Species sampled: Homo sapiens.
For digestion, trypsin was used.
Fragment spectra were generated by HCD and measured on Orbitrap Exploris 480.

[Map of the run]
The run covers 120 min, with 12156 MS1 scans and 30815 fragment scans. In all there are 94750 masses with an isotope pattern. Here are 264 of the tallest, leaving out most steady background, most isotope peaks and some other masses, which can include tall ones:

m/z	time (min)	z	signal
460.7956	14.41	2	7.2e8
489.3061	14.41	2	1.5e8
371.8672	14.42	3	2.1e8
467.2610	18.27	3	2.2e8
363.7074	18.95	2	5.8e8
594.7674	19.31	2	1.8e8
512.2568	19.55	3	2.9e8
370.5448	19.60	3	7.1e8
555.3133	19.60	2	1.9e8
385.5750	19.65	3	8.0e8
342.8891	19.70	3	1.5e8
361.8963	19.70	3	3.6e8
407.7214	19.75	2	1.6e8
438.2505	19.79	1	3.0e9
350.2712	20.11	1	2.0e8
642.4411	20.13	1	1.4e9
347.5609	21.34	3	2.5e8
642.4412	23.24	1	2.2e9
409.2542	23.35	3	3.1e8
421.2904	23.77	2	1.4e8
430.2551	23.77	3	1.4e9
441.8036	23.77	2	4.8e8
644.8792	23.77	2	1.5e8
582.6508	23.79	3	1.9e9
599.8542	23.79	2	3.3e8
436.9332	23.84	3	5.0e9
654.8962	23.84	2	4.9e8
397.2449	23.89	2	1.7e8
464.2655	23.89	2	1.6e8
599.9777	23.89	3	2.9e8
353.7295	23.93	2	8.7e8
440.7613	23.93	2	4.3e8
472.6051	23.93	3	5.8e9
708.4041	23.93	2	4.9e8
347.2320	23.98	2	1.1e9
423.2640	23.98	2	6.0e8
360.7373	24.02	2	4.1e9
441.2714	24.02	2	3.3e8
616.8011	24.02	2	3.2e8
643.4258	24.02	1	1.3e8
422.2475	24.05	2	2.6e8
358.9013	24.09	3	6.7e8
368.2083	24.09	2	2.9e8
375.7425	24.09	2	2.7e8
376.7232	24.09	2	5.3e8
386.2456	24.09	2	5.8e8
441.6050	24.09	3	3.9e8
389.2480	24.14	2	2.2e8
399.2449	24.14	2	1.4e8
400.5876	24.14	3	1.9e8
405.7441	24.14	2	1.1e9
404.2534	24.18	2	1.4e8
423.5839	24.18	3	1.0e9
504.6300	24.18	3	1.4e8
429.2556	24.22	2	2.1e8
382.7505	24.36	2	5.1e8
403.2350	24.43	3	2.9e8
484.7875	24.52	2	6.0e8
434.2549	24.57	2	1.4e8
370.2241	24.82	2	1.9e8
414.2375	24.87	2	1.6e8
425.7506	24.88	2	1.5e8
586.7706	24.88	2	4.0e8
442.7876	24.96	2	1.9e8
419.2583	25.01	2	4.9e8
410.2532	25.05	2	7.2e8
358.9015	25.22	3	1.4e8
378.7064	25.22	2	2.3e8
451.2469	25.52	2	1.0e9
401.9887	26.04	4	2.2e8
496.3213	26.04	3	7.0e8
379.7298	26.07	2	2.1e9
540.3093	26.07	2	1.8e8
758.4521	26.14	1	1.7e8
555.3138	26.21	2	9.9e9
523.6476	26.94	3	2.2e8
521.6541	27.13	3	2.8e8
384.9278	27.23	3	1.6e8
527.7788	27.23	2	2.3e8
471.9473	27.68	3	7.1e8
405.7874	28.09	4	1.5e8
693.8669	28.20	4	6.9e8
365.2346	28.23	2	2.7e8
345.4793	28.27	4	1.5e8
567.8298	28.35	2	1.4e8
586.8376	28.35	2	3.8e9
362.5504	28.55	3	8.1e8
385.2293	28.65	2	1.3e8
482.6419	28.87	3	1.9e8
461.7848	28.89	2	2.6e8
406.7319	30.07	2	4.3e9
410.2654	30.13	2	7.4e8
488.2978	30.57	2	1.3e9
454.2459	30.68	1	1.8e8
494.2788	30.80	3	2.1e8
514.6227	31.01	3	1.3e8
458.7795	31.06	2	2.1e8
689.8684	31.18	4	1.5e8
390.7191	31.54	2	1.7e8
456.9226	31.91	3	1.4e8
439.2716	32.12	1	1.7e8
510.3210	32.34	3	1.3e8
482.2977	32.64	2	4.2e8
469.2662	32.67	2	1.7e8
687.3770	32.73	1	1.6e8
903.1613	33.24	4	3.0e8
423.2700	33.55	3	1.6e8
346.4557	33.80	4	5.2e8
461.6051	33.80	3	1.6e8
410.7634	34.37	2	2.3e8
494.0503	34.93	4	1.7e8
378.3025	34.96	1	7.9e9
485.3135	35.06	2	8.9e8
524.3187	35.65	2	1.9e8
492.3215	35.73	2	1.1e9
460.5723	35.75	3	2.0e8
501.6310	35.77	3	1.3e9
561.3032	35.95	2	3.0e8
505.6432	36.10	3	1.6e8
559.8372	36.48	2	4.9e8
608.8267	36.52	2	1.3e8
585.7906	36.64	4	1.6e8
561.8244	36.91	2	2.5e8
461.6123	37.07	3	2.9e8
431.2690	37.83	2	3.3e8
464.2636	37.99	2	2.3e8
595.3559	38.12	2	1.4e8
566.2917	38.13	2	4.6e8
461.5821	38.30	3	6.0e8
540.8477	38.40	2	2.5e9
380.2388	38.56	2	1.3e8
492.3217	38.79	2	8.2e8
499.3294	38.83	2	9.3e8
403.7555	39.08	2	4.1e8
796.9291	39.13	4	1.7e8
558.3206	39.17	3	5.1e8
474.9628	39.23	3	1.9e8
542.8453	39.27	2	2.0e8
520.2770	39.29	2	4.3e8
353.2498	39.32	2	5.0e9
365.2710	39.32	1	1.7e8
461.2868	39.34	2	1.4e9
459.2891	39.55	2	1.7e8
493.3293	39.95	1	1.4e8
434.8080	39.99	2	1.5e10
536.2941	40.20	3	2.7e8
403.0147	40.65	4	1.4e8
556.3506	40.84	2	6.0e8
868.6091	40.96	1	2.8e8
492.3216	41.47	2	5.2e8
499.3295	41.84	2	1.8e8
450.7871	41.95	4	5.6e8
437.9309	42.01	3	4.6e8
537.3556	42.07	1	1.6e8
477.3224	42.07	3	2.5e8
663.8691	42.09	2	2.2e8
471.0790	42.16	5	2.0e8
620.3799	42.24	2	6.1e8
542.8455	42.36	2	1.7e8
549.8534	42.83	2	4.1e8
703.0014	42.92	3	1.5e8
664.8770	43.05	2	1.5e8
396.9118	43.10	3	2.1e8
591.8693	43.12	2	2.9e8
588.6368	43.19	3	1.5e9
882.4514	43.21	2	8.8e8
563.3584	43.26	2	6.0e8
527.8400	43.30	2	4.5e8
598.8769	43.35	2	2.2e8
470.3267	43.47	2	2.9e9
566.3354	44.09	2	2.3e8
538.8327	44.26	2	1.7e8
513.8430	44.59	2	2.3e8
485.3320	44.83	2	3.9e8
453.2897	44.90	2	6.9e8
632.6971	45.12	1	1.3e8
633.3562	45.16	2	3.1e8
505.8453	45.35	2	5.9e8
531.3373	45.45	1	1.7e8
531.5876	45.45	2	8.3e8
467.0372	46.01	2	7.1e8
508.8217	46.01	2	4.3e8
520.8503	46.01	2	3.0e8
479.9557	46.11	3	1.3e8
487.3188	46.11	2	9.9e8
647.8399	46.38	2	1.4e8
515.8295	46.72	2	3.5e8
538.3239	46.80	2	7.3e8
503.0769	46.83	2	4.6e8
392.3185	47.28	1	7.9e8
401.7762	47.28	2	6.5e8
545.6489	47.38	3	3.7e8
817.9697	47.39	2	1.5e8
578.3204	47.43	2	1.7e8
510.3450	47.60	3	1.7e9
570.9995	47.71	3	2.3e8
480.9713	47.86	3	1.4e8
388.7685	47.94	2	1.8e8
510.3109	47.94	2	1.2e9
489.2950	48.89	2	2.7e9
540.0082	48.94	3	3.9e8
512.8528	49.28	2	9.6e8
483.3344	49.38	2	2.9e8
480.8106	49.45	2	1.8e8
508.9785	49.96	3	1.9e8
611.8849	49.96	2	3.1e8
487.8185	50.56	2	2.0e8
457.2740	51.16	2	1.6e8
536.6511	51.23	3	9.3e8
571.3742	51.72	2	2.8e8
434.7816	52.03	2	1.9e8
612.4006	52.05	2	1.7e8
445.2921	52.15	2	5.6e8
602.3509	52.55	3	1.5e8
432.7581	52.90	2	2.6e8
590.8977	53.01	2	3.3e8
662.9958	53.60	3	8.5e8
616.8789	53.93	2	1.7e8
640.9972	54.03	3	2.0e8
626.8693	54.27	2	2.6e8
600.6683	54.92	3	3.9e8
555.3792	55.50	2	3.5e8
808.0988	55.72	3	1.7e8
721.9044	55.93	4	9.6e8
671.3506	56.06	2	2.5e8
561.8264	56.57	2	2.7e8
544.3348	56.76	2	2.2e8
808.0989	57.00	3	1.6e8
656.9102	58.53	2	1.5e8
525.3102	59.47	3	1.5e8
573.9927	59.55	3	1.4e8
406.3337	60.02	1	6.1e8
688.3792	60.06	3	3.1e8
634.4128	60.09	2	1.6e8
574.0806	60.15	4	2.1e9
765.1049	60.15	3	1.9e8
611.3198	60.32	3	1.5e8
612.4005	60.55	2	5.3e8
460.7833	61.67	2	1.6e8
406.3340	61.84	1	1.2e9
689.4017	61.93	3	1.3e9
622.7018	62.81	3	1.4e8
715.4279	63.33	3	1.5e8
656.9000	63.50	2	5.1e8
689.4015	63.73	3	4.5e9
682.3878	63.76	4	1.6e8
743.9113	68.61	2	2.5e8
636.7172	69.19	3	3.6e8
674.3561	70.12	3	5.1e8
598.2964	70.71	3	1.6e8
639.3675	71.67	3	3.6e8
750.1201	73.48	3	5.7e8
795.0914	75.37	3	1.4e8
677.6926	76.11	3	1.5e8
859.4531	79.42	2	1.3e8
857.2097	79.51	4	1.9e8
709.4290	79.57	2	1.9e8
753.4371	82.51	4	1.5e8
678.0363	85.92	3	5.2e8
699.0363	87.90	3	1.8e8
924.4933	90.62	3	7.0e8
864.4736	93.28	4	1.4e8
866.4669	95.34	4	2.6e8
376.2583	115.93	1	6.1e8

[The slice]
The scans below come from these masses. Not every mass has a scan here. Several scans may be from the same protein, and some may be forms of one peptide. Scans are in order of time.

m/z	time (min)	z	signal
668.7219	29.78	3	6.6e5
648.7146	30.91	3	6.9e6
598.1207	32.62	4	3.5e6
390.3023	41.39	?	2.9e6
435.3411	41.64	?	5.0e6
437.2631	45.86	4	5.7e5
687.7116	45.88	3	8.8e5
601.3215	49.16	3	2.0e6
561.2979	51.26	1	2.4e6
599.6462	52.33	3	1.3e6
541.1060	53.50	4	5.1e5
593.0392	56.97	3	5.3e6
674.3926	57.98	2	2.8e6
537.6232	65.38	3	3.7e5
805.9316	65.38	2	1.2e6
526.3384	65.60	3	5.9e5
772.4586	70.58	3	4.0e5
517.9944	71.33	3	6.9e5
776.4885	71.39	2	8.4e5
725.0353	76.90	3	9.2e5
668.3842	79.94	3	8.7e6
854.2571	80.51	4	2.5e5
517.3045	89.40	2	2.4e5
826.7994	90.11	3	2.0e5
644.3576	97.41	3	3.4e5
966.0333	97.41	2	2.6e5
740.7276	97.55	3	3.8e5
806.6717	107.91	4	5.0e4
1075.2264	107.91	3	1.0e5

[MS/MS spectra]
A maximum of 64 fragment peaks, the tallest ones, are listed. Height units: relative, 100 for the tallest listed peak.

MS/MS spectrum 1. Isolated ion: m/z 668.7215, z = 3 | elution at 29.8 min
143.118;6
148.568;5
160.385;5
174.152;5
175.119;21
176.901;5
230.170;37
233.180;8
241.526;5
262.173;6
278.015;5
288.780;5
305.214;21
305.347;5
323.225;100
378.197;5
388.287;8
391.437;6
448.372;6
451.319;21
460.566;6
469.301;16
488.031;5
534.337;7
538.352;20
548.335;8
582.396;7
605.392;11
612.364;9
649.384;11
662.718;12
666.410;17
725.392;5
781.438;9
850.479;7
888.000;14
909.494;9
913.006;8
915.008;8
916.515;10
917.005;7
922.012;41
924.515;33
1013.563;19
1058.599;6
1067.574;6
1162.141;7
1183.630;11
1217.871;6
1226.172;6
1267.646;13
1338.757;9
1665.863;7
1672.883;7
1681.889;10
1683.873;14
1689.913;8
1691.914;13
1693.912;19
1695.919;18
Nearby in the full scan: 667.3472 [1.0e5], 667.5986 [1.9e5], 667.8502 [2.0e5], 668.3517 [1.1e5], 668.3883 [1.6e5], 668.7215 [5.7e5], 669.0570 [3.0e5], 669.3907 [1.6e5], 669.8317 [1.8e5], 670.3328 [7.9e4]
Annotation: 451.319 y1 +K(tmtpro), 538.352 y2 +S, 666.410 y3 +Q, 781.438 y4 +N(deam), 909.494 y5 +Q, 1067.574 y7 +GT, 1267.646 y9 +AE, 469.301 b3^2 +(tmtpro)-K(tmtpro)AE, 548.335 b5^2 +GT, 612.364 b6^2 +Q, 1338.757 b7 +N(deam), 649.384 y3-17, 725.392 b8-17^2, 662.718 precursor-18^3, 305.214 intact tag
Shortlist: {"(tmtpro)-K(tmtpro)AEGTQN(deam)QSK(tmtpro)": "confident"}

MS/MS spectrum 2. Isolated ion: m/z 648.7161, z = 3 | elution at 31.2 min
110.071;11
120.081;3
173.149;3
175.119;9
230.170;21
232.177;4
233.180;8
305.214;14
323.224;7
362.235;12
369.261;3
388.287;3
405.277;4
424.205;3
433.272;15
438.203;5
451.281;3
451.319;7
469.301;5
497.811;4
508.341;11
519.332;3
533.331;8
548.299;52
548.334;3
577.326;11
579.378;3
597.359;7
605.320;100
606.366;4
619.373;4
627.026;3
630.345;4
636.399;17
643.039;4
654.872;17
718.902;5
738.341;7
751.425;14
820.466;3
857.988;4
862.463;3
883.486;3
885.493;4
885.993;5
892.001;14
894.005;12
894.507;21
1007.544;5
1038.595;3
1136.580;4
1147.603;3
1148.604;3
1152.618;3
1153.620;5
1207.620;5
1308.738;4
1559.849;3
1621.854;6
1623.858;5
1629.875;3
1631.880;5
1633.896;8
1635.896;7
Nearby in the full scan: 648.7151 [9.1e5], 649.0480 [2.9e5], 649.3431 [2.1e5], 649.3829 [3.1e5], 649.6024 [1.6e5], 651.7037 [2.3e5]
Annotation: 451.319 y1 +K(tmtpro), 508.341 y2 +G, 636.399 y3 +Q, 751.425 y4 +N(deam), 1007.544 y7 +GAQ, 1136.580 y8 +E, 1207.620 y9 +A, 369.261 b1^2 +(tmtpro)-K(tmtpro), 469.301 b3^2 +AE, 497.811 b4^2 +G, 533.331 b5^2 +A, 597.359 b6^2 +Q, 1308.738 b7 +N(deam), 654.872 b7^2, 718.902 b8^2 +Q, 619.373 y3-17, 862.463 y5-17, 643.039 precursor-17^3, 305.214 intact tag
Shortlist: {"(tmtpro)-K(tmtpro)AEGAQN(deam)QGK(tmtpro)": "confident"}

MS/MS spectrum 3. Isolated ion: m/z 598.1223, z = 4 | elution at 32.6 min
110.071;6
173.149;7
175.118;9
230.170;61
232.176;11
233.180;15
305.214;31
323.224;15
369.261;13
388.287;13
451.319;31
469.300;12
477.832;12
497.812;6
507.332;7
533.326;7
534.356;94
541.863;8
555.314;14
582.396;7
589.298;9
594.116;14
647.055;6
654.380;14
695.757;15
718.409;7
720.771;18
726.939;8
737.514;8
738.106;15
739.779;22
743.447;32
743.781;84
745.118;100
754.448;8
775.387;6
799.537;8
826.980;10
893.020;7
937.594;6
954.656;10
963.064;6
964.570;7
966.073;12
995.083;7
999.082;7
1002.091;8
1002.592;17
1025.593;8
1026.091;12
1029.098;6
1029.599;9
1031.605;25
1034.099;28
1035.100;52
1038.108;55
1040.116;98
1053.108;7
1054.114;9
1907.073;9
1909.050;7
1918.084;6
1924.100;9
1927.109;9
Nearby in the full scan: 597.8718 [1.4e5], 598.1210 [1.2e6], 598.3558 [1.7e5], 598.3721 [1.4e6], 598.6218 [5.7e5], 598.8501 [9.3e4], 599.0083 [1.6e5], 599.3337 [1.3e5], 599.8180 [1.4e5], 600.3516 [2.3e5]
Annotation: 451.319 y1 +K(tmtpro), 954.656 y3 +AK(tmtpro), 477.832 y3^2, 541.863 y4^2 +Q, 726.939 y8^2, 826.980 y10^2 +AE, 737.514 b1 +(tmtpro)-K(tmtpro), 369.261 b1^2, 937.594 b3 +AE, 469.300 b3^2, 497.812 b4^2 +G, 533.326 b5^2 +A, 654.380 b7^2 +QN, 718.409 b8^2 +Q, 647.055 b10^3 +AK(tmtpro), 305.214 intact tag
Shortlist: {"(tmtpro)-K(tmtpro)AEGAQNQAK(tmtpro)K(tmtpro)": "probable"}

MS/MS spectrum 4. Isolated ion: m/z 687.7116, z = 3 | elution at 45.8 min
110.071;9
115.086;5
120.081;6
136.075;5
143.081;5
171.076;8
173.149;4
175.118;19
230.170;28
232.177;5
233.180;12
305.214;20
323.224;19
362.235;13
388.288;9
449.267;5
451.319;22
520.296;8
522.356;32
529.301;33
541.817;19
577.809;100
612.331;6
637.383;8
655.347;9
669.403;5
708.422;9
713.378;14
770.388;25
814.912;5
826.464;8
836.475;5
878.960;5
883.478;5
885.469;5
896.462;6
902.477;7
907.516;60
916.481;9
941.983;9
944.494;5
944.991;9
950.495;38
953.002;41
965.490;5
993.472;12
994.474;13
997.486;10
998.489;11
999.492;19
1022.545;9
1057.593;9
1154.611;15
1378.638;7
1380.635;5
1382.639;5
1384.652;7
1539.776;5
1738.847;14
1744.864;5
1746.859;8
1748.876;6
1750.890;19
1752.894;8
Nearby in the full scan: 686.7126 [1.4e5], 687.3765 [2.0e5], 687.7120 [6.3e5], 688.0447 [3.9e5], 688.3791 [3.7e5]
Annotation: 451.319 y1 +K(tmtpro), 522.356 y2 +A, 637.383 y3 +D, 708.422 y4 +A, 836.475 y5 +Q, 907.516 y6 +A, 1022.545 y7 +D, 362.235 b1 +(tmtpro)-G, 449.267 b2 +S, 612.331 b3 +Y, 713.378 b4 +T, 826.464 b5 +I, 883.478 b6 +G, 520.296 b7^2 +R, 1154.611 b8 +D, 577.809 b8^2, 1539.776 b12, 770.388 b12^2, 136.075 immonium Y, 305.214 intact tag
Shortlist: {"(tmtpro)-GSYTIGRDAQADAK(tmtpro)": "confident"}

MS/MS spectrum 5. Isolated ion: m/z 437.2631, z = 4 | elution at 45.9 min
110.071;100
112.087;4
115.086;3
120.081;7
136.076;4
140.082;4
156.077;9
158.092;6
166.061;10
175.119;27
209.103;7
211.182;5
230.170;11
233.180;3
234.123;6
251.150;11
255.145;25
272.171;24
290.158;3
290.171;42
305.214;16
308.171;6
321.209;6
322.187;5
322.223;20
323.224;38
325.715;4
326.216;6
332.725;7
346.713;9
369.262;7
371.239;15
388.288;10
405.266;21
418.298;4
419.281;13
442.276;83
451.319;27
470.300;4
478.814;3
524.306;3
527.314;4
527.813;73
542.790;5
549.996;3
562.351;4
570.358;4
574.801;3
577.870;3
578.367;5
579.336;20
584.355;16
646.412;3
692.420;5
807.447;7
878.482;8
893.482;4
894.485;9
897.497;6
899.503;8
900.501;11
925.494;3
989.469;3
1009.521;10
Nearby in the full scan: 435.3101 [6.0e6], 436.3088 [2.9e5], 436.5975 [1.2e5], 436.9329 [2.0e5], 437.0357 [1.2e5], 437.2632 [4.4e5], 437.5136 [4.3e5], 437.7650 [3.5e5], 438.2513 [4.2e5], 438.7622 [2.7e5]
Annotation: 175.119 y1 +R, 272.171 y2 +P, 371.239 y3 +V, 442.276 y4 +A, 579.336 y5 +H, 290.171 y5^2, 692.420 y6 +L, 346.713 y6^2, 807.447 y7 +D, 878.482 y8 +A, 1009.521 y9 +M, 369.262 b1^2 +(tmtpro)-K(tmtpro), 470.300 b3^2 +MA, 527.813 b4^2 +D, 584.355 b5^2 +L, 158.092 y1-17, 255.145 y2-17, 209.103 int HA, 251.150 int LH, 308.171 int HAV, 322.187 int LHA, 110.071 immonium H, 112.087 immonium R-17, 305.214 intact tag
Shortlist: {"(tmtpro)-K(tmtpro)MADLHAVPR": "confident"}

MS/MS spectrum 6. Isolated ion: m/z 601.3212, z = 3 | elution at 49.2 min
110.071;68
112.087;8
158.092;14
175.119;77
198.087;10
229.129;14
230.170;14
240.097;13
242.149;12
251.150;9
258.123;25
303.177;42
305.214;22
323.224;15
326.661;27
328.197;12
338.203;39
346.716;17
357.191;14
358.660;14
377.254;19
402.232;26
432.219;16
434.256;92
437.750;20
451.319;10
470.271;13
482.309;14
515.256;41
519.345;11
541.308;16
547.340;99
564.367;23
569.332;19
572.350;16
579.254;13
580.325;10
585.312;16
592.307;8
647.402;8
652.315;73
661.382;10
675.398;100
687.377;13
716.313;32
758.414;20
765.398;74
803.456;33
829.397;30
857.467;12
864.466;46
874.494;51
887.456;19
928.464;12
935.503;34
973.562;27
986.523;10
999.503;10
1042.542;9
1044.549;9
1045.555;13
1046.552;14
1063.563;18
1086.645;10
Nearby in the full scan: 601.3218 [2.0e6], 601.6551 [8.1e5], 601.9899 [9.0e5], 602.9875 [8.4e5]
Annotation: 175.119 y1 +R, 303.177 y2 +Q, 432.219 y3 +E, 579.254 y4 +M(ox), 716.313 y5 +H, 358.660 y5^2, 829.397 y6 +L, 928.464 y7 +V, 999.503 y8 +A, 434.256 b1 +(tmtpro)-E, 547.340 b2 +L, 675.398 b3 +Q, 803.456 b4 +Q, 874.494 b5 +A, 973.562 b6 +V, 1086.645 b7 +L, 158.092 y1-17, 515.256 y4-64, 652.315 y5-64, 326.661 y5-64^2, 765.398 y6-64, 864.466 y7-64, 935.503 y8-64, 1063.563 y9-64, 857.467 b5-17, 519.345 a2, 647.402 a3, 242.149 int LQ, 251.150 int LH, 110.071 immonium H, 112.087 immonium R-17, 305.214 intact tag
Shortlist: {"(tmtpro)-ELQQAVLHM(ox)EQR": "confident"}

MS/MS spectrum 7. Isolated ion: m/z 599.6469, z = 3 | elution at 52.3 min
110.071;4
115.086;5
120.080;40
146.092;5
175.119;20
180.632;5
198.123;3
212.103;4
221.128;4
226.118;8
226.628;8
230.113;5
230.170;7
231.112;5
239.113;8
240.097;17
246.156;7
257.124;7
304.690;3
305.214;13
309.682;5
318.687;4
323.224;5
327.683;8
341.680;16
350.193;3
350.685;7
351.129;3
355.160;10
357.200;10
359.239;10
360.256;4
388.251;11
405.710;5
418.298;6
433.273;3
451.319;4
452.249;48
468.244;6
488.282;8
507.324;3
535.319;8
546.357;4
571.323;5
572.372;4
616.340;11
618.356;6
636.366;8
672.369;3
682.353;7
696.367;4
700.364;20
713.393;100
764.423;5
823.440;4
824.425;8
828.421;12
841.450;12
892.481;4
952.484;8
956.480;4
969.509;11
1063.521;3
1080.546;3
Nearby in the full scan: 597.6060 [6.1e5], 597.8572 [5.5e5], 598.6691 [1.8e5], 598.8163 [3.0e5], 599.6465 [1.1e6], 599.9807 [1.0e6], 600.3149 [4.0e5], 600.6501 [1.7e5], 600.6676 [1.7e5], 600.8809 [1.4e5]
Annotation: 175.119 y1 +R, 246.156 y2 +A, 359.239 y3 +L, 488.282 y4 +E, 616.340 y5 +Q, 713.393 y6 +P, 357.200 y6^2, 841.450 y7 +Q, 969.509 y8 +Q, 452.249 b1 +(tmtpro)-M(ox), 700.364 b3 +FT, 828.421 b4 +Q, 956.480 b5 +Q, 696.367 y6-17, 823.440 y7-18, 824.425 y7-17, 952.484 y8-17, 1080.546 y9-17, 535.319 b2-64, 636.366 b3-64, 682.353 b3-18, 764.423 b4-64, 892.481 b5-64, 571.323 a2, 672.369 a3, 198.123 int QP-28, 212.103 int TQ-18, 226.118 int QP, 230.113 int TQ, 257.124 int QQ, 355.160 int PQE, 468.244 int PQEL, 120.080 immonium F, 305.214 intact tag
Shortlist: {"(tmtpro)-M(ox)FTQQQPQELAR": "confident"}

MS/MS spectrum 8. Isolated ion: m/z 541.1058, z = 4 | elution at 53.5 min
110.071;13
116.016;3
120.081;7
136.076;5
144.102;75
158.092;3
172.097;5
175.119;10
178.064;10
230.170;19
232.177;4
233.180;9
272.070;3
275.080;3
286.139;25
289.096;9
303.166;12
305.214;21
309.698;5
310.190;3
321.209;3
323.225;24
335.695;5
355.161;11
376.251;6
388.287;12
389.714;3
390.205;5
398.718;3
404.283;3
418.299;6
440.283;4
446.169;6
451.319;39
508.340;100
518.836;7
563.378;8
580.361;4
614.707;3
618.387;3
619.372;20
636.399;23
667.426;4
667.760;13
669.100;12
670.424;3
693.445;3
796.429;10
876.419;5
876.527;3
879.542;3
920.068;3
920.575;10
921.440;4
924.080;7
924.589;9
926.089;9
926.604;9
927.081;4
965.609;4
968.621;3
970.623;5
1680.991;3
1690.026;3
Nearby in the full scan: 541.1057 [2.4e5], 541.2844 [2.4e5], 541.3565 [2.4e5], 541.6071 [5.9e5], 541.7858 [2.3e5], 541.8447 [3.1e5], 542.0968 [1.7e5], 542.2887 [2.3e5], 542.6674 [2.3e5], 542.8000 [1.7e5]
Annotation: 451.319 y1 +K(tmtpro), 580.361 y2 +E, 693.445 y3 +I, 563.378 y4^2 +K(tmtpro), 376.251 b1 +(tmtpro)-A, 518.836 b4^2 +LK(tmtpro)D, 305.214 intact tag
Shortlist: {"(tmtpro)-ALK(tmtpro)DK(tmtpro)IEK(tmtpro)": "likely", "(tmtpro)-AIK(tmtpro)DK(tmtpro)IEK(tmtpro)": "unlikely"}

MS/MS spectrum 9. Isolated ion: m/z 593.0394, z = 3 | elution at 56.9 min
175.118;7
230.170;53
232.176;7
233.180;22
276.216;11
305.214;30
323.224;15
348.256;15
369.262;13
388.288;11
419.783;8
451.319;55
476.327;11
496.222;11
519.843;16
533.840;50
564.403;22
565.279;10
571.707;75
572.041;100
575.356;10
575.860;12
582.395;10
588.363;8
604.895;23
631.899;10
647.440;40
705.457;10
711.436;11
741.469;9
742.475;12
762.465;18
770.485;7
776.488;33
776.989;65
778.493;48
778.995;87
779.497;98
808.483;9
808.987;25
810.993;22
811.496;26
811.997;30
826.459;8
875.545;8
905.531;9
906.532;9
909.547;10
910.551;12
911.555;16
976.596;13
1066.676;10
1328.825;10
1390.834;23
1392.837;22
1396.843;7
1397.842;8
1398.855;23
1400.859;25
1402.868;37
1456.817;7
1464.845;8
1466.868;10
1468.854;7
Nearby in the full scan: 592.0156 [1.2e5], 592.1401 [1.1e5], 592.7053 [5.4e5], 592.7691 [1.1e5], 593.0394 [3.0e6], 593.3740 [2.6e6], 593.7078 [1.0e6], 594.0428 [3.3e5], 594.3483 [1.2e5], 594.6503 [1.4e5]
Annotation: 451.319 y1 +K(tmtpro), 564.403 y2 +I, 711.436 y3 +M(ox), 826.459 y4 +D, 369.262 b1^2 +(tmtpro)-K(tmtpro), 419.783 b2^2 +T, 476.327 b3^2 +L, 1066.676 b4 +D, 533.840 b4^2, 647.440 y3-64, 762.465 y4-64, 875.545 y5-64, 976.596 y6-64, 571.707 precursor-64^3, 305.214 intact tag, 572.041 precursor-64^3 isotope
Shortlist: {"(tmtpro)-K(tmtpro)TLDM(ox)IK(tmtpro)": "probable"}

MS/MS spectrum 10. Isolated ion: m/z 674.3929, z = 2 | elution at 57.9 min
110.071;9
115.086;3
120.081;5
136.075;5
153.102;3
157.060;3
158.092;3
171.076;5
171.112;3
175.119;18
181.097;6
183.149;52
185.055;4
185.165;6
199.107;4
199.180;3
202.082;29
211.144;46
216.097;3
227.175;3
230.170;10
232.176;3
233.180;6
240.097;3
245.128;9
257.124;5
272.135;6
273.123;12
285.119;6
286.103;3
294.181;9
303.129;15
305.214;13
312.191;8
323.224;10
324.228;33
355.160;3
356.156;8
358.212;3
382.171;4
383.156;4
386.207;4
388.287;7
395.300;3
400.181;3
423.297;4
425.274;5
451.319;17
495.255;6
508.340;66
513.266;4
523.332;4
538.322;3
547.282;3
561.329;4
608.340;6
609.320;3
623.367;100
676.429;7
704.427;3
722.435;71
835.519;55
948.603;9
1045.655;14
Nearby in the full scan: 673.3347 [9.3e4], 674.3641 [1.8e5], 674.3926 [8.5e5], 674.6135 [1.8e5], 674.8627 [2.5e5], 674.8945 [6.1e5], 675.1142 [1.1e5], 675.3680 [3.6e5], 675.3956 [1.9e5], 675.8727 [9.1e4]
Annotation: 451.319 y1 +K(tmtpro), 508.340 y2 +G, 623.367 y3 +D, 722.435 y4 +V, 835.519 y5 +L, 948.603 y6 +I, 1045.655 y7 +P, 523.332 y7^2, 202.082 b2 +SN, 303.129 b3 +T, 400.181 b4 +P, 513.266 b5 +I, 704.427 y4-18, 185.055 b2-17, 285.119 b3-18, 286.103 b3-17, 382.171 b4-18, 383.156 b4-17, 495.255 b5-18, 608.340 b6-18, 609.320 b6-17, 171.112 int TP-28, 181.097 int TP-18, 183.149 int PI-28, 199.107 int TP, 199.180 int IL-28, 211.144 int PI, 216.097 int NT, 227.175 int IL, 294.181 int TPI-18, 312.191 int TPI, 324.228 int PIL, 423.297 int PILV, 425.274 int TPIL, 538.322 int PILVD, 305.214 intact tag
Shortlist: {"SNTPILVDGK(tmtpro)": "confident"}

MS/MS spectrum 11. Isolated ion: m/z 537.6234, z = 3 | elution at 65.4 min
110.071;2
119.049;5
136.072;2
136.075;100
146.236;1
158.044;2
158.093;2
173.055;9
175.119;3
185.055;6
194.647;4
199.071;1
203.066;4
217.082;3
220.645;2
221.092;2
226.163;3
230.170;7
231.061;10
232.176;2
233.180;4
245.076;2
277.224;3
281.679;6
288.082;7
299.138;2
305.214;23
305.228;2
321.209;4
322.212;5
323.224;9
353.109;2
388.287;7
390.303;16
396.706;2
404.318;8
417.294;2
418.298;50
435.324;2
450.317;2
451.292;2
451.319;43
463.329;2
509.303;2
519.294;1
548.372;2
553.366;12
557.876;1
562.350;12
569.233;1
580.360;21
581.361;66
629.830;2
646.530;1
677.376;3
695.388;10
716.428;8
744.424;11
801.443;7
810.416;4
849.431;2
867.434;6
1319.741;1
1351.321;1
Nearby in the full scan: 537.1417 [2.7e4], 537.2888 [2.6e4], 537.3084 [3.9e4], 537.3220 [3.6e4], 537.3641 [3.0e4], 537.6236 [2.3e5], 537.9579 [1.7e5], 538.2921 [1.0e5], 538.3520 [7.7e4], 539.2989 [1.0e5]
Annotation: 451.319 y1 +K(tmtpro), 226.163 y1^2, 580.360 y2 +E, 695.388 y3 +D, 810.416 y4 +D, 867.434 y5 +G, 418.298 b1 +(tmtpro)-L, 581.361 b2 +Y, 744.424 b3 +Y, 801.443 b4 +G, 562.350 y2-18, 281.679 y2-18^2, 677.376 y3-18, 396.706 y4-18^2, 849.431 y5-18, 390.303 a1, 553.366 a2, 716.428 a3, 173.055 int GD, 203.066 int DD-28, 217.082 int DE-28, 221.092 int YG, 231.061 int DD, 245.076 int DE, 288.082 int GDD, 136.075 immonium Y, 305.214 intact tag
Shortlist: {"(tmtpro)-LYYGDDEK(tmtpro)": "confident"}

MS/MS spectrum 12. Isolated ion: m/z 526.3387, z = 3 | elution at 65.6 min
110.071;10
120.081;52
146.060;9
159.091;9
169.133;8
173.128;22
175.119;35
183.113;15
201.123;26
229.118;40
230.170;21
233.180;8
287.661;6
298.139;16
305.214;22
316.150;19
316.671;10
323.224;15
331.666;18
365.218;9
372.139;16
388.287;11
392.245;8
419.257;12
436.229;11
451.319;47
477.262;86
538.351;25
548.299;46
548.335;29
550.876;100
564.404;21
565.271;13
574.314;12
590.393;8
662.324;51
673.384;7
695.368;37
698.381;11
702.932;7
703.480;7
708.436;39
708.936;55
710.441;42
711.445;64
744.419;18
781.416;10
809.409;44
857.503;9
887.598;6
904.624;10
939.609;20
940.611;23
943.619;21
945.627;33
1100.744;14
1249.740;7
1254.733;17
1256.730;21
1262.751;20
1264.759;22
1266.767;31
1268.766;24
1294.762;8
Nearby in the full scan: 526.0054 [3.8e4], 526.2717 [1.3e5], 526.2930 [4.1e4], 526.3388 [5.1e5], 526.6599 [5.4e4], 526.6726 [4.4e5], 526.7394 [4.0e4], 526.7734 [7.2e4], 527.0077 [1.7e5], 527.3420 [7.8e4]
Annotation: 175.119 y1 +R, 904.624 y5, 1100.744 y7 +PV, 550.876 y7^2, 477.262 b2 +(tmtpro)-GD, 574.314 b3 +P, 673.384 b4 +V, 744.419 b5 +A, 857.503 b6 +I, 590.393 y2-17, 703.480 y3-17, 887.598 y5-17, 305.214 intact tag
Shortlist: {"(tmtpro)-GDPVAILK(tmtpro)R": "confident"}

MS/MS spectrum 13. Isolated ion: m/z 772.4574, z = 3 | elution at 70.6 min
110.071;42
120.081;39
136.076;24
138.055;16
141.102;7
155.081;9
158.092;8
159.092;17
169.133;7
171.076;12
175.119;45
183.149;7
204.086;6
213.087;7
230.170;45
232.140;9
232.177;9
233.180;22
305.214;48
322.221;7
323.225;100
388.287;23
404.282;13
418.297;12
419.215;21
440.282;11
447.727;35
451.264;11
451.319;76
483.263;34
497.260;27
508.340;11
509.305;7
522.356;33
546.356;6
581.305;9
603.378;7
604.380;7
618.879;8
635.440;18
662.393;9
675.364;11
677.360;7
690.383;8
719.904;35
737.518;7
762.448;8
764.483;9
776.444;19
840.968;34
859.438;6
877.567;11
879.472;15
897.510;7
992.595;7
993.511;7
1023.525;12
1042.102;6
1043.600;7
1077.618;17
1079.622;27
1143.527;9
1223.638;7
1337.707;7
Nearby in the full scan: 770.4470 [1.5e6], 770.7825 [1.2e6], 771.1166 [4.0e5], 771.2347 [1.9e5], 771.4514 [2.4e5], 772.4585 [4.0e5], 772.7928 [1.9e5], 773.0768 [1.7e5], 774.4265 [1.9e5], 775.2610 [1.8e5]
Annotation: 451.319 y1 +K(tmtpro), 522.356 y2 +A, 635.440 y3 +L, 764.483 y4 +E, 877.567 y5 +L, 992.595 y6 +D, 1079.622 y7 +S, 1337.707 y9 +EE, 737.518 b1 +(tmtpro)-K(tmtpro), 618.879 b5^2, 662.393 b6^2 +S, 719.904 b7^2 +D, 776.444 b8^2 +L, 840.968 b9^2 +E, 897.510 b10^2 +L, 305.214 intact tag
Shortlist: {"(tmtpro)-K(tmtpro)LQEESDLELAK(tmtpro)": "confident"}

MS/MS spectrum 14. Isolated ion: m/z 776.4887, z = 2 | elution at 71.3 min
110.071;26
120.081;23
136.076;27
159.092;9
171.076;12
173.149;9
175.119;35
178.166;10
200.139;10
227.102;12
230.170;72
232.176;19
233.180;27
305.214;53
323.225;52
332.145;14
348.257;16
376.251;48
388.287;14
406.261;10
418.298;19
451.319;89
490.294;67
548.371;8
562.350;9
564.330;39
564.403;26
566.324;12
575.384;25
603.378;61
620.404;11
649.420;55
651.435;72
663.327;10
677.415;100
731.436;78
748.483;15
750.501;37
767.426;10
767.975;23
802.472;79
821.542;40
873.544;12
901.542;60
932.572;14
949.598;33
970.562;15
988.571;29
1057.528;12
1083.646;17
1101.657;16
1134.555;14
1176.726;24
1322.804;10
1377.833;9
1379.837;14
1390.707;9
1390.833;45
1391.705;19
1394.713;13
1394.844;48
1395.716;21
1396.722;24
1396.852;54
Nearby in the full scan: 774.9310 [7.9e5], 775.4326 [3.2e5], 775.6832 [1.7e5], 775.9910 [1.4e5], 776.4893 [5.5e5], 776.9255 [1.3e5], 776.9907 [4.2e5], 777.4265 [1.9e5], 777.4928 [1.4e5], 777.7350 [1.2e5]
Annotation: 451.319 y1 +K(tmtpro), 564.403 y2 +L, 651.435 y3 +S, 750.501 y4 +V, 821.542 y5 +A, 949.598 y6 +Q, 1176.726 y8 +NI, 376.251 b1 +(tmtpro)-A, 490.294 b2 +N, 603.378 b3 +I, 731.436 b4 +Q, 802.472 b5 +A, 901.542 b6 +V, 988.571 b7 +S, 1101.657 b8 +L, 932.572 y6-17, 970.562 b7-18, 1083.646 b8-18, 348.257 a1, 575.384 a3, 873.544 a6, 767.975 precursor-17^2, 305.214 intact tag
Shortlist: {"(tmtpro)-ANIQAVSLK(tmtpro)": "confident"}

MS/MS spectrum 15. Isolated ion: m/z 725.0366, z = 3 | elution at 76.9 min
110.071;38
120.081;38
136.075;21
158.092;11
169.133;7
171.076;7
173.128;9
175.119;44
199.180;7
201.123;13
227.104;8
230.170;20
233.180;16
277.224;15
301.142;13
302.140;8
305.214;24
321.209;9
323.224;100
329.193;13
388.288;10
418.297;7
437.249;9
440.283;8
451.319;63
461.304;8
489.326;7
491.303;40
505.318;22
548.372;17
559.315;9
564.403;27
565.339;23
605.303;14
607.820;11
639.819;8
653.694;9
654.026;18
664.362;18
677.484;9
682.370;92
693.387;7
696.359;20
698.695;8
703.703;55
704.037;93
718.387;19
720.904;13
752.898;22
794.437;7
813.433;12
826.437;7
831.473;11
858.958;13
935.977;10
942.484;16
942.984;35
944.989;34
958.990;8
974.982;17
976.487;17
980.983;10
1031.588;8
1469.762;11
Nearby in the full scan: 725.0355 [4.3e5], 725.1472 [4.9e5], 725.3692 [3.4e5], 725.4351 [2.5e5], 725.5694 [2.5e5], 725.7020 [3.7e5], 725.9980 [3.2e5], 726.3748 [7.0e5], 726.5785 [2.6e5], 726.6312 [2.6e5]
Annotation: 175.119 y1 +R, 639.819 b8^2, 696.359 b9^2 +L, 752.898 b10^2 +L, 826.437 b11^2 +F, 158.092 y1-17, 329.193 y3-64, 605.303 y5-64, 718.387 y6-64, 831.473 y7-64, 1031.588 y9-64, 559.315 b2-17, 703.703 precursor-64^3, 120.081 immonium F, 305.214 intact tag, 704.037 precursor-64^3 isotope
Shortlist: {"(tmtpro)-DRPM(ox)EESLLLFEAM(ox)R": "probable"}

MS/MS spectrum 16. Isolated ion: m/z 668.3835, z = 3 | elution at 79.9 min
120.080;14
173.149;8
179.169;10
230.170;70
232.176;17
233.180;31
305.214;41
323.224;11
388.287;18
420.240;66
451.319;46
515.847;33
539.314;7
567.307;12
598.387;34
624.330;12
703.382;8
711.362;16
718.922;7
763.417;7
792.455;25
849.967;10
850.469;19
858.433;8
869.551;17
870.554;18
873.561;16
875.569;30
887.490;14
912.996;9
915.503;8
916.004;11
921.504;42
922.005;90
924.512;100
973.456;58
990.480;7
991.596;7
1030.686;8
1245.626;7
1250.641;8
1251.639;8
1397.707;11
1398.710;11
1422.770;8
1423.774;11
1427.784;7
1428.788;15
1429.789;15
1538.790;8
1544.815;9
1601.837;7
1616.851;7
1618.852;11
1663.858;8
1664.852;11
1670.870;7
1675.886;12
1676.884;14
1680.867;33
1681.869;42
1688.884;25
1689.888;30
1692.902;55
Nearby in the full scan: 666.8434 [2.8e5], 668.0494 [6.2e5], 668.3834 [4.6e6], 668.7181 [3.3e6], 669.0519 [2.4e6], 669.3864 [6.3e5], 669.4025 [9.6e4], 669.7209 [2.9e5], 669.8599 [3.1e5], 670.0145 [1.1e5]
Annotation: 451.319 y1 +K(tmtpro), 598.387 y2 +F, 1030.686 y3 +K(tmtpro), 515.847 y3^2, 718.922 y7^2, 792.455 y8^2 +F, 420.240 b1 +(tmtpro)-D, 567.307 b2 +F, 624.330 b3 +G, 711.362 b4 +S, 858.433 b5 +F, 973.456 b6 +D, 703.382 b7^2 +K(tmtpro), 539.314 a2, 120.080 immonium F, 305.214 intact tag
Shortlist: {"(tmtpro)-DFGSFDK(tmtpro)FK(tmtpro)": "confident"}

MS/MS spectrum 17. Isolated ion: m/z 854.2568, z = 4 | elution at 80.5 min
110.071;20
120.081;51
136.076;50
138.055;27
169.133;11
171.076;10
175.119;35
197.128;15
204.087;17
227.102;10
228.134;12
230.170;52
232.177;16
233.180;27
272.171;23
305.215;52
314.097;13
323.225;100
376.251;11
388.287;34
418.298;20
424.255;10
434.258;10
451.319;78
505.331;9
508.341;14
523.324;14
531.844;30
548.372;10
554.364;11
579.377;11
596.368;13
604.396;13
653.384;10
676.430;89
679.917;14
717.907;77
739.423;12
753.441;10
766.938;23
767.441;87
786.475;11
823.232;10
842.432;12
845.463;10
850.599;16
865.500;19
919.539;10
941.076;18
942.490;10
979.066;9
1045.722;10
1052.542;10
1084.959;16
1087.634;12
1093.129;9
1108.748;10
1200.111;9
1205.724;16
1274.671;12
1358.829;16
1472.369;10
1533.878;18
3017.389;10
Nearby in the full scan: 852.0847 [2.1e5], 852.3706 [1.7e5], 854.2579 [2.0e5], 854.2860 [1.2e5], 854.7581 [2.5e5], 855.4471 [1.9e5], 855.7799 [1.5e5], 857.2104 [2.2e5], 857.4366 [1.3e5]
Annotation: 451.319 y1 +K(tmtpro), 579.377 y2 +Q, 676.430 y3 +P, 1358.829 y6 +SYK(tmtpro), 679.917 y6^2, 786.475 y8^2 +NV, 941.076 y11^2 +PVL, 418.298 b1 +(tmtpro)-L, 850.599 b2 +K(tmtpro), 531.844 b4^2 +PD, 596.368 b5^2 +E, 653.384 b7^2 +GG, 717.907 b8^2 +E, 1533.878 b9 +V, 767.441 b9^2, 865.500 b11^2 +PV, 979.066 b13^2 +LN, 169.133 int VP-28, 197.128 int VP, 228.134 int LN, 424.255 int PVLN, 523.324 int PVLNV, 136.076 immonium Y, 305.215 intact tag
Shortlist: {"(tmtpro)-LK(tmtpro)PDEGGEVPVLNVSYK(tmtpro)PQK(tmtpro)": "confident"}

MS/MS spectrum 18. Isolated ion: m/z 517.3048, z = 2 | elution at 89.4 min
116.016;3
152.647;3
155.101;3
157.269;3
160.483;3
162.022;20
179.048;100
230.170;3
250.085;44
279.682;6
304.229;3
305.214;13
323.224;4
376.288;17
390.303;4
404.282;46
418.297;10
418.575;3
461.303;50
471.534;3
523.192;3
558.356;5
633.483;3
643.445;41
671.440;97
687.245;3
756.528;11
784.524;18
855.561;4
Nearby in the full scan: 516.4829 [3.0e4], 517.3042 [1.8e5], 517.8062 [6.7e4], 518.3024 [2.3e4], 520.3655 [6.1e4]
Annotation: 179.048 y1 +C(cam), 250.085 y2 +A, 404.282 b1 +(tmtpro)-V, 461.303 b2 +G, 558.356 b3 +P, 671.440 b4 +L, 784.524 b5 +L, 855.561 b6 +A, 376.288 a1, 643.445 a4, 756.528 a5, 305.214 intact tag
Shortlist: {"(tmtpro)-VGPLLAC(cam)": "confident"}

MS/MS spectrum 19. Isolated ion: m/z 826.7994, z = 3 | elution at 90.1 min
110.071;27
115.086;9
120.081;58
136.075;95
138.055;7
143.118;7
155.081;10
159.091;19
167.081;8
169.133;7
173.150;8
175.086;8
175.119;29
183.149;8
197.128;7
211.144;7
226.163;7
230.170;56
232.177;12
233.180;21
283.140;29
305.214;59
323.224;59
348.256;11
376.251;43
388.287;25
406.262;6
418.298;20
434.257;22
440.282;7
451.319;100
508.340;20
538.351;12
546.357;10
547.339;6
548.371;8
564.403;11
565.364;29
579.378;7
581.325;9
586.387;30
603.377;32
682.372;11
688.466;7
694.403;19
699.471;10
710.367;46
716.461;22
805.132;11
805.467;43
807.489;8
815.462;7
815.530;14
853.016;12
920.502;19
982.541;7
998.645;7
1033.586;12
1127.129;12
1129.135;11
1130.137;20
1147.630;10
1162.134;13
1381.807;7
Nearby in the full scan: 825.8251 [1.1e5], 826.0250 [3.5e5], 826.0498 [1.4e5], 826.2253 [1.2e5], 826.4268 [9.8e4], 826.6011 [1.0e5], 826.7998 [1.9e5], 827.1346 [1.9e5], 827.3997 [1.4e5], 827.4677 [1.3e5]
Annotation: 451.319 y1 +K(tmtpro), 226.163 y1^2, 998.645 y3 +K(tmtpro)D, 434.257 b1 +(tmtpro)-E, 581.325 b2 +F, 710.367 b3 +E, 920.502 b5 +PL, 1033.586 b6 +L, 1147.630 b7 +N, 1381.807 y6-64, 406.262 a1, 682.372 a3, 805.467 precursor-64^3, 120.081 immonium F, 159.091 immonium W, 305.214 intact tag
Shortlist: {"(tmtpro)-EFEPLLNWM(ox)K(tmtpro)DK(tmtpro)": "confident"}

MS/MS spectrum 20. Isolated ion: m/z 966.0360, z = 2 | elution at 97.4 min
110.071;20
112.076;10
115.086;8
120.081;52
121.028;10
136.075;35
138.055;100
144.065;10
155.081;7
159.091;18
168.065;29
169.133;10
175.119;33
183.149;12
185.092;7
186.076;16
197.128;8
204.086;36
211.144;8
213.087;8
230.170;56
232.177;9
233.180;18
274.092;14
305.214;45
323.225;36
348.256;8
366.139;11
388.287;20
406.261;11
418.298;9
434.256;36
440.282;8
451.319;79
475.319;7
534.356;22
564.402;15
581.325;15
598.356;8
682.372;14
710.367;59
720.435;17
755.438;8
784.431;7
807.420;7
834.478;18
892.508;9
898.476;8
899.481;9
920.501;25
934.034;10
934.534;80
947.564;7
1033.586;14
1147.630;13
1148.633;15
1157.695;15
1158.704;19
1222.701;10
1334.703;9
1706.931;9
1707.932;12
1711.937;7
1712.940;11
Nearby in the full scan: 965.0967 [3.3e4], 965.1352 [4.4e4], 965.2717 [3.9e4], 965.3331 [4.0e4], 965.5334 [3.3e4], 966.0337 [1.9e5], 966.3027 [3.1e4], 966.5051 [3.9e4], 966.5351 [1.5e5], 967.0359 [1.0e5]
Relative to scan 19, this peptide measures about 547.32 Da lighter. Recurring here: that scan's b1, b2, b3, b5, b6, b7 and y1.
Annotation: 451.319 y1 +K(tmtpro), 598.356 y2 +M(ox), 784.431 y3 +W, 898.476 y4 +N, 434.256 b1 +(tmtpro)-E, 581.325 b2 +F, 710.367 b3 +E, 807.420 b4 +P, 920.501 b5 +L, 1033.586 b6 +L, 1147.630 b7 +N, 534.356 y2-64, 720.435 y3-64, 834.478 y4-64, 947.564 y5-64, 1157.695 y7-64, 406.261 a1, 682.372 a3, 892.508 a5, 934.034 precursor-64^2, 120.081 immonium F, 159.091 immonium W, 305.214 intact tag, 1148.633 b7 isotope, 1158.704 y7-64 isotope
Shortlist: {"(tmtpro)-EFEPLLNWM(ox)K(tmtpro)": "confident"}

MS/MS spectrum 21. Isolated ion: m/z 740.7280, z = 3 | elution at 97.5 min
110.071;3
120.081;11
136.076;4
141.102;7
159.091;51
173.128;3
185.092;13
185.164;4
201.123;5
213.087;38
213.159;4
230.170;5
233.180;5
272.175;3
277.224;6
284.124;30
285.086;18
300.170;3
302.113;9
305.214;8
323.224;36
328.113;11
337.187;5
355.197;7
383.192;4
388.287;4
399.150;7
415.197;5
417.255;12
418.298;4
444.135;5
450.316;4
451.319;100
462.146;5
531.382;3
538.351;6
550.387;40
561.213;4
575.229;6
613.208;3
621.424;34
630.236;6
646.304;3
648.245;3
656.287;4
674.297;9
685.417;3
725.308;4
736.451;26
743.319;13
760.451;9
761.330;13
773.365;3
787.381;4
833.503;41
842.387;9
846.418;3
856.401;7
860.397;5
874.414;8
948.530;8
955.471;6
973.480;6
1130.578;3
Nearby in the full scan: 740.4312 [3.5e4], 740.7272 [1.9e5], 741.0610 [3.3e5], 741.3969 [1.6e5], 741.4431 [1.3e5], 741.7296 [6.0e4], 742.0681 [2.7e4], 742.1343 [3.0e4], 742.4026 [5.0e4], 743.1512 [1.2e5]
Annotation: 451.319 y1 +K(tmtpro), 550.387 y2 +V, 621.424 y3 +A, 736.451 y4 +D, 833.503 y5 +P, 417.255 y5^2, 948.530 y6 +D, 201.123 b2 +IS, 646.304 b7, 761.330 b8 +D, 874.414 b9 +L, 973.480 b10 +V, 743.319 b8-18, 856.401 b9-18, 955.471 b10-18, 173.128 a2, 846.418 a9, 185.092 int DP-28, 185.164 int LV-28, 213.087 int DP, 213.159 int LV, 272.175 int IW-28, 284.124 int PDA, 300.170 int IW, 302.113 int WD, 328.113 int DPD, 383.192 int PDAV, 399.150 int DPDA, 415.197 int IWD, 159.091 immonium W, 305.214 intact tag
Shortlist: {"ISVGSDSDLVIWDPDAVK(tmtpro)": "confident"}

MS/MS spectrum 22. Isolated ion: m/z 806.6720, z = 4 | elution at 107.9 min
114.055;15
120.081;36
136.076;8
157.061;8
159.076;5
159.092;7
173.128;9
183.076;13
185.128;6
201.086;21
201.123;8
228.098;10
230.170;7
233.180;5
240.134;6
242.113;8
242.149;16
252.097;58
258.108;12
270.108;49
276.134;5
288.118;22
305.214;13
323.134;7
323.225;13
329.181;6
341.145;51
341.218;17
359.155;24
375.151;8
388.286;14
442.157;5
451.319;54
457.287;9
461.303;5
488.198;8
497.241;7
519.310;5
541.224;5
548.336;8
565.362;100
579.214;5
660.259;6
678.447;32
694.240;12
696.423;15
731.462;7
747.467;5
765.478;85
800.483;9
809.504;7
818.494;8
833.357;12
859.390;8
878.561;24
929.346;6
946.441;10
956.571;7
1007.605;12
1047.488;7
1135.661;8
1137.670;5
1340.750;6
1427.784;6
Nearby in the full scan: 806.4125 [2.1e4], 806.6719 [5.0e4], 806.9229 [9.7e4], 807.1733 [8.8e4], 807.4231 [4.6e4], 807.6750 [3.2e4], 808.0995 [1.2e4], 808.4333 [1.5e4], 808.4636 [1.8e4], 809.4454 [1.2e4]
Annotation: 451.319 y1 +K(tmtpro), 565.362 y2 +N, 678.447 y3 +L, 765.478 y4 +S, 878.561 y5 +L, 1007.605 y6 +E, 1135.661 y7 +Q, 114.055 b1 +(ac)-A, 201.086 b2 +S, 288.118 b3 +S, 359.155 b4 +A, 488.198 b5 +E, 548.336 y2-17, 747.467 y4-18, 183.076 b2-18, 270.108 b3-18, 341.145 b4-18, 929.346 b10-18, 159.076 int SA, 173.128 int TV-28, 185.128 int AL, 201.123 int TV, 242.149 int LQ, 258.108 int QE, 276.134 int FQ, 329.181 int LQS, 341.218 int VLQ, 375.151 int SSAE, 120.081 immonium F, 305.214 intact tag
Shortlist: {"(ac)-ASSAEGDEGTVVALAGVLQSGFQELSLNK(tmtpro)": "probable"}

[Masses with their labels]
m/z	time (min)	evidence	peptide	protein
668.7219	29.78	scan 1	(tmtpro)-K(tmtpro)AEGTQN(deam)QSK(tmtpro)	RRBP1
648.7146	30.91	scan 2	(tmtpro)-K(tmtpro)AEGAQN(deam)QGK(tmtpro)	RRBP1
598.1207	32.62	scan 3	(tmtpro)-K(tmtpro)AEGAQNQAK(tmtpro)K(tmtpro)	RRBP1
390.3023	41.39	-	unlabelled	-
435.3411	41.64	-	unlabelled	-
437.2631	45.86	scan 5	(tmtpro)-K(tmtpro)MADLHAVPR	DPYSL3
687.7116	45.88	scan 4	(tmtpro)-GSYTIGRDAQADAK(tmtpro)	KCTD12
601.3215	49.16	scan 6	(tmtpro)-ELQQAVLHM(ox)EQR	NUCB1
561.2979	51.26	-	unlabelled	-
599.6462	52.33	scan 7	(tmtpro)-M(ox)FTQQQPQELAR	KCTD12
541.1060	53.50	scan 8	(tmtpro)-ALK(tmtpro)DK(tmtpro)IEK(tmtpro) (I or L uncertain)	HSP90B1 (or a close relative)
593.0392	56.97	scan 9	(tmtpro)-K(tmtpro)TLDM(ox)IK(tmtpro)	HSP90B1 (or a close relative)
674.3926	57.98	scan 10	SNTPILVDGK(tmtpro)	GPI
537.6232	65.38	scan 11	(tmtpro)-LYYGDDEK(tmtpro)	C8A
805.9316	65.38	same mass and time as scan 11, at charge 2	(tmtpro)-LYYGDDEK(tmtpro)	C8A
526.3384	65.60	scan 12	(tmtpro)-GDPVAILK(tmtpro)R	RRBP1
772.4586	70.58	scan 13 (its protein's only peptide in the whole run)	(tmtpro)-K(tmtpro)LQEESDLELAK(tmtpro)	EIF3J (rests on one peptide)
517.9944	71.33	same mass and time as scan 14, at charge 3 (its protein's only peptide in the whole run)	(tmtpro)-ANIQAVSLK(tmtpro)	CHMP2A (rests on one peptide)
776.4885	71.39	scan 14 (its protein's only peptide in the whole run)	(tmtpro)-ANIQAVSLK(tmtpro)	CHMP2A (rests on one peptide)
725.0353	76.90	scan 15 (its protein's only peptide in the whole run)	(tmtpro)-DRPM(ox)EESLLLFEAM(ox)R	QARS1 (rests on one peptide)
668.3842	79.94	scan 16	(tmtpro)-DFGSFDK(tmtpro)FK(tmtpro)	SOD2
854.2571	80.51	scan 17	(tmtpro)-LK(tmtpro)PDEGGEVPVLNVSYK(tmtpro)PQK(tmtpro)	ABCE1
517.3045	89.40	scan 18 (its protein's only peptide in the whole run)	(tmtpro)-VGPLLAC(cam)	MPO (or a close relative) (rests on one peptide)
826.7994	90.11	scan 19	(tmtpro)-EFEPLLNWM(ox)K(tmtpro)DK(tmtpro)	HSP90B1
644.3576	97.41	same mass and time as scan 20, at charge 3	(tmtpro)-EFEPLLNWM(ox)K(tmtpro)	HSP90B1
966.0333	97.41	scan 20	(tmtpro)-EFEPLLNWM(ox)K(tmtpro)	HSP90B1
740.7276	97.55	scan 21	ISVGSDSDLVIWDPDAVK(tmtpro)	DPYSL3
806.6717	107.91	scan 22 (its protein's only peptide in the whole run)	(ac)-ASSAEGDEGTVVALAGVLQSGFQELSLNK(tmtpro)	LPCAT3 (rests on one peptide)
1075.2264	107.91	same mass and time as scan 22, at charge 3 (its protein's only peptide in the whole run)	(ac)-ASSAEGDEGTVVALAGVLQSGFQELSLNK(tmtpro)	LPCAT3 (rests on one peptide)

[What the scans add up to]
- Scans 1, 2, 3 and 12: 4 peptides of Ribosome-binding protein 1 (RRBP1, Q9P2E9). These scans cover residues 201-210, 261-270, 291-301 and 692-700 of its 1410 residues.
- Scans 4 and 7: 2 peptides of BTB/POZ domain-containing protein KCTD12 (KCTD12, Q96CX2). These scans cover residues 63-74 and 216-229 of its 325 residues.
- Scans 5 and 21: 2 peptides of Dihydropyrimidinase-related protein 3 (DPYSL3, Q14195). These scans cover residues 401-418 and 487-496 of its 570 residues.
- Scans 8, 9, 19 and 20: 4 peptides of Endoplasmin (HSP90B1, P14625). These scans cover residues 467-473 and 614-633 of its 803 residues. 2 of the peptides could also come from a close relative.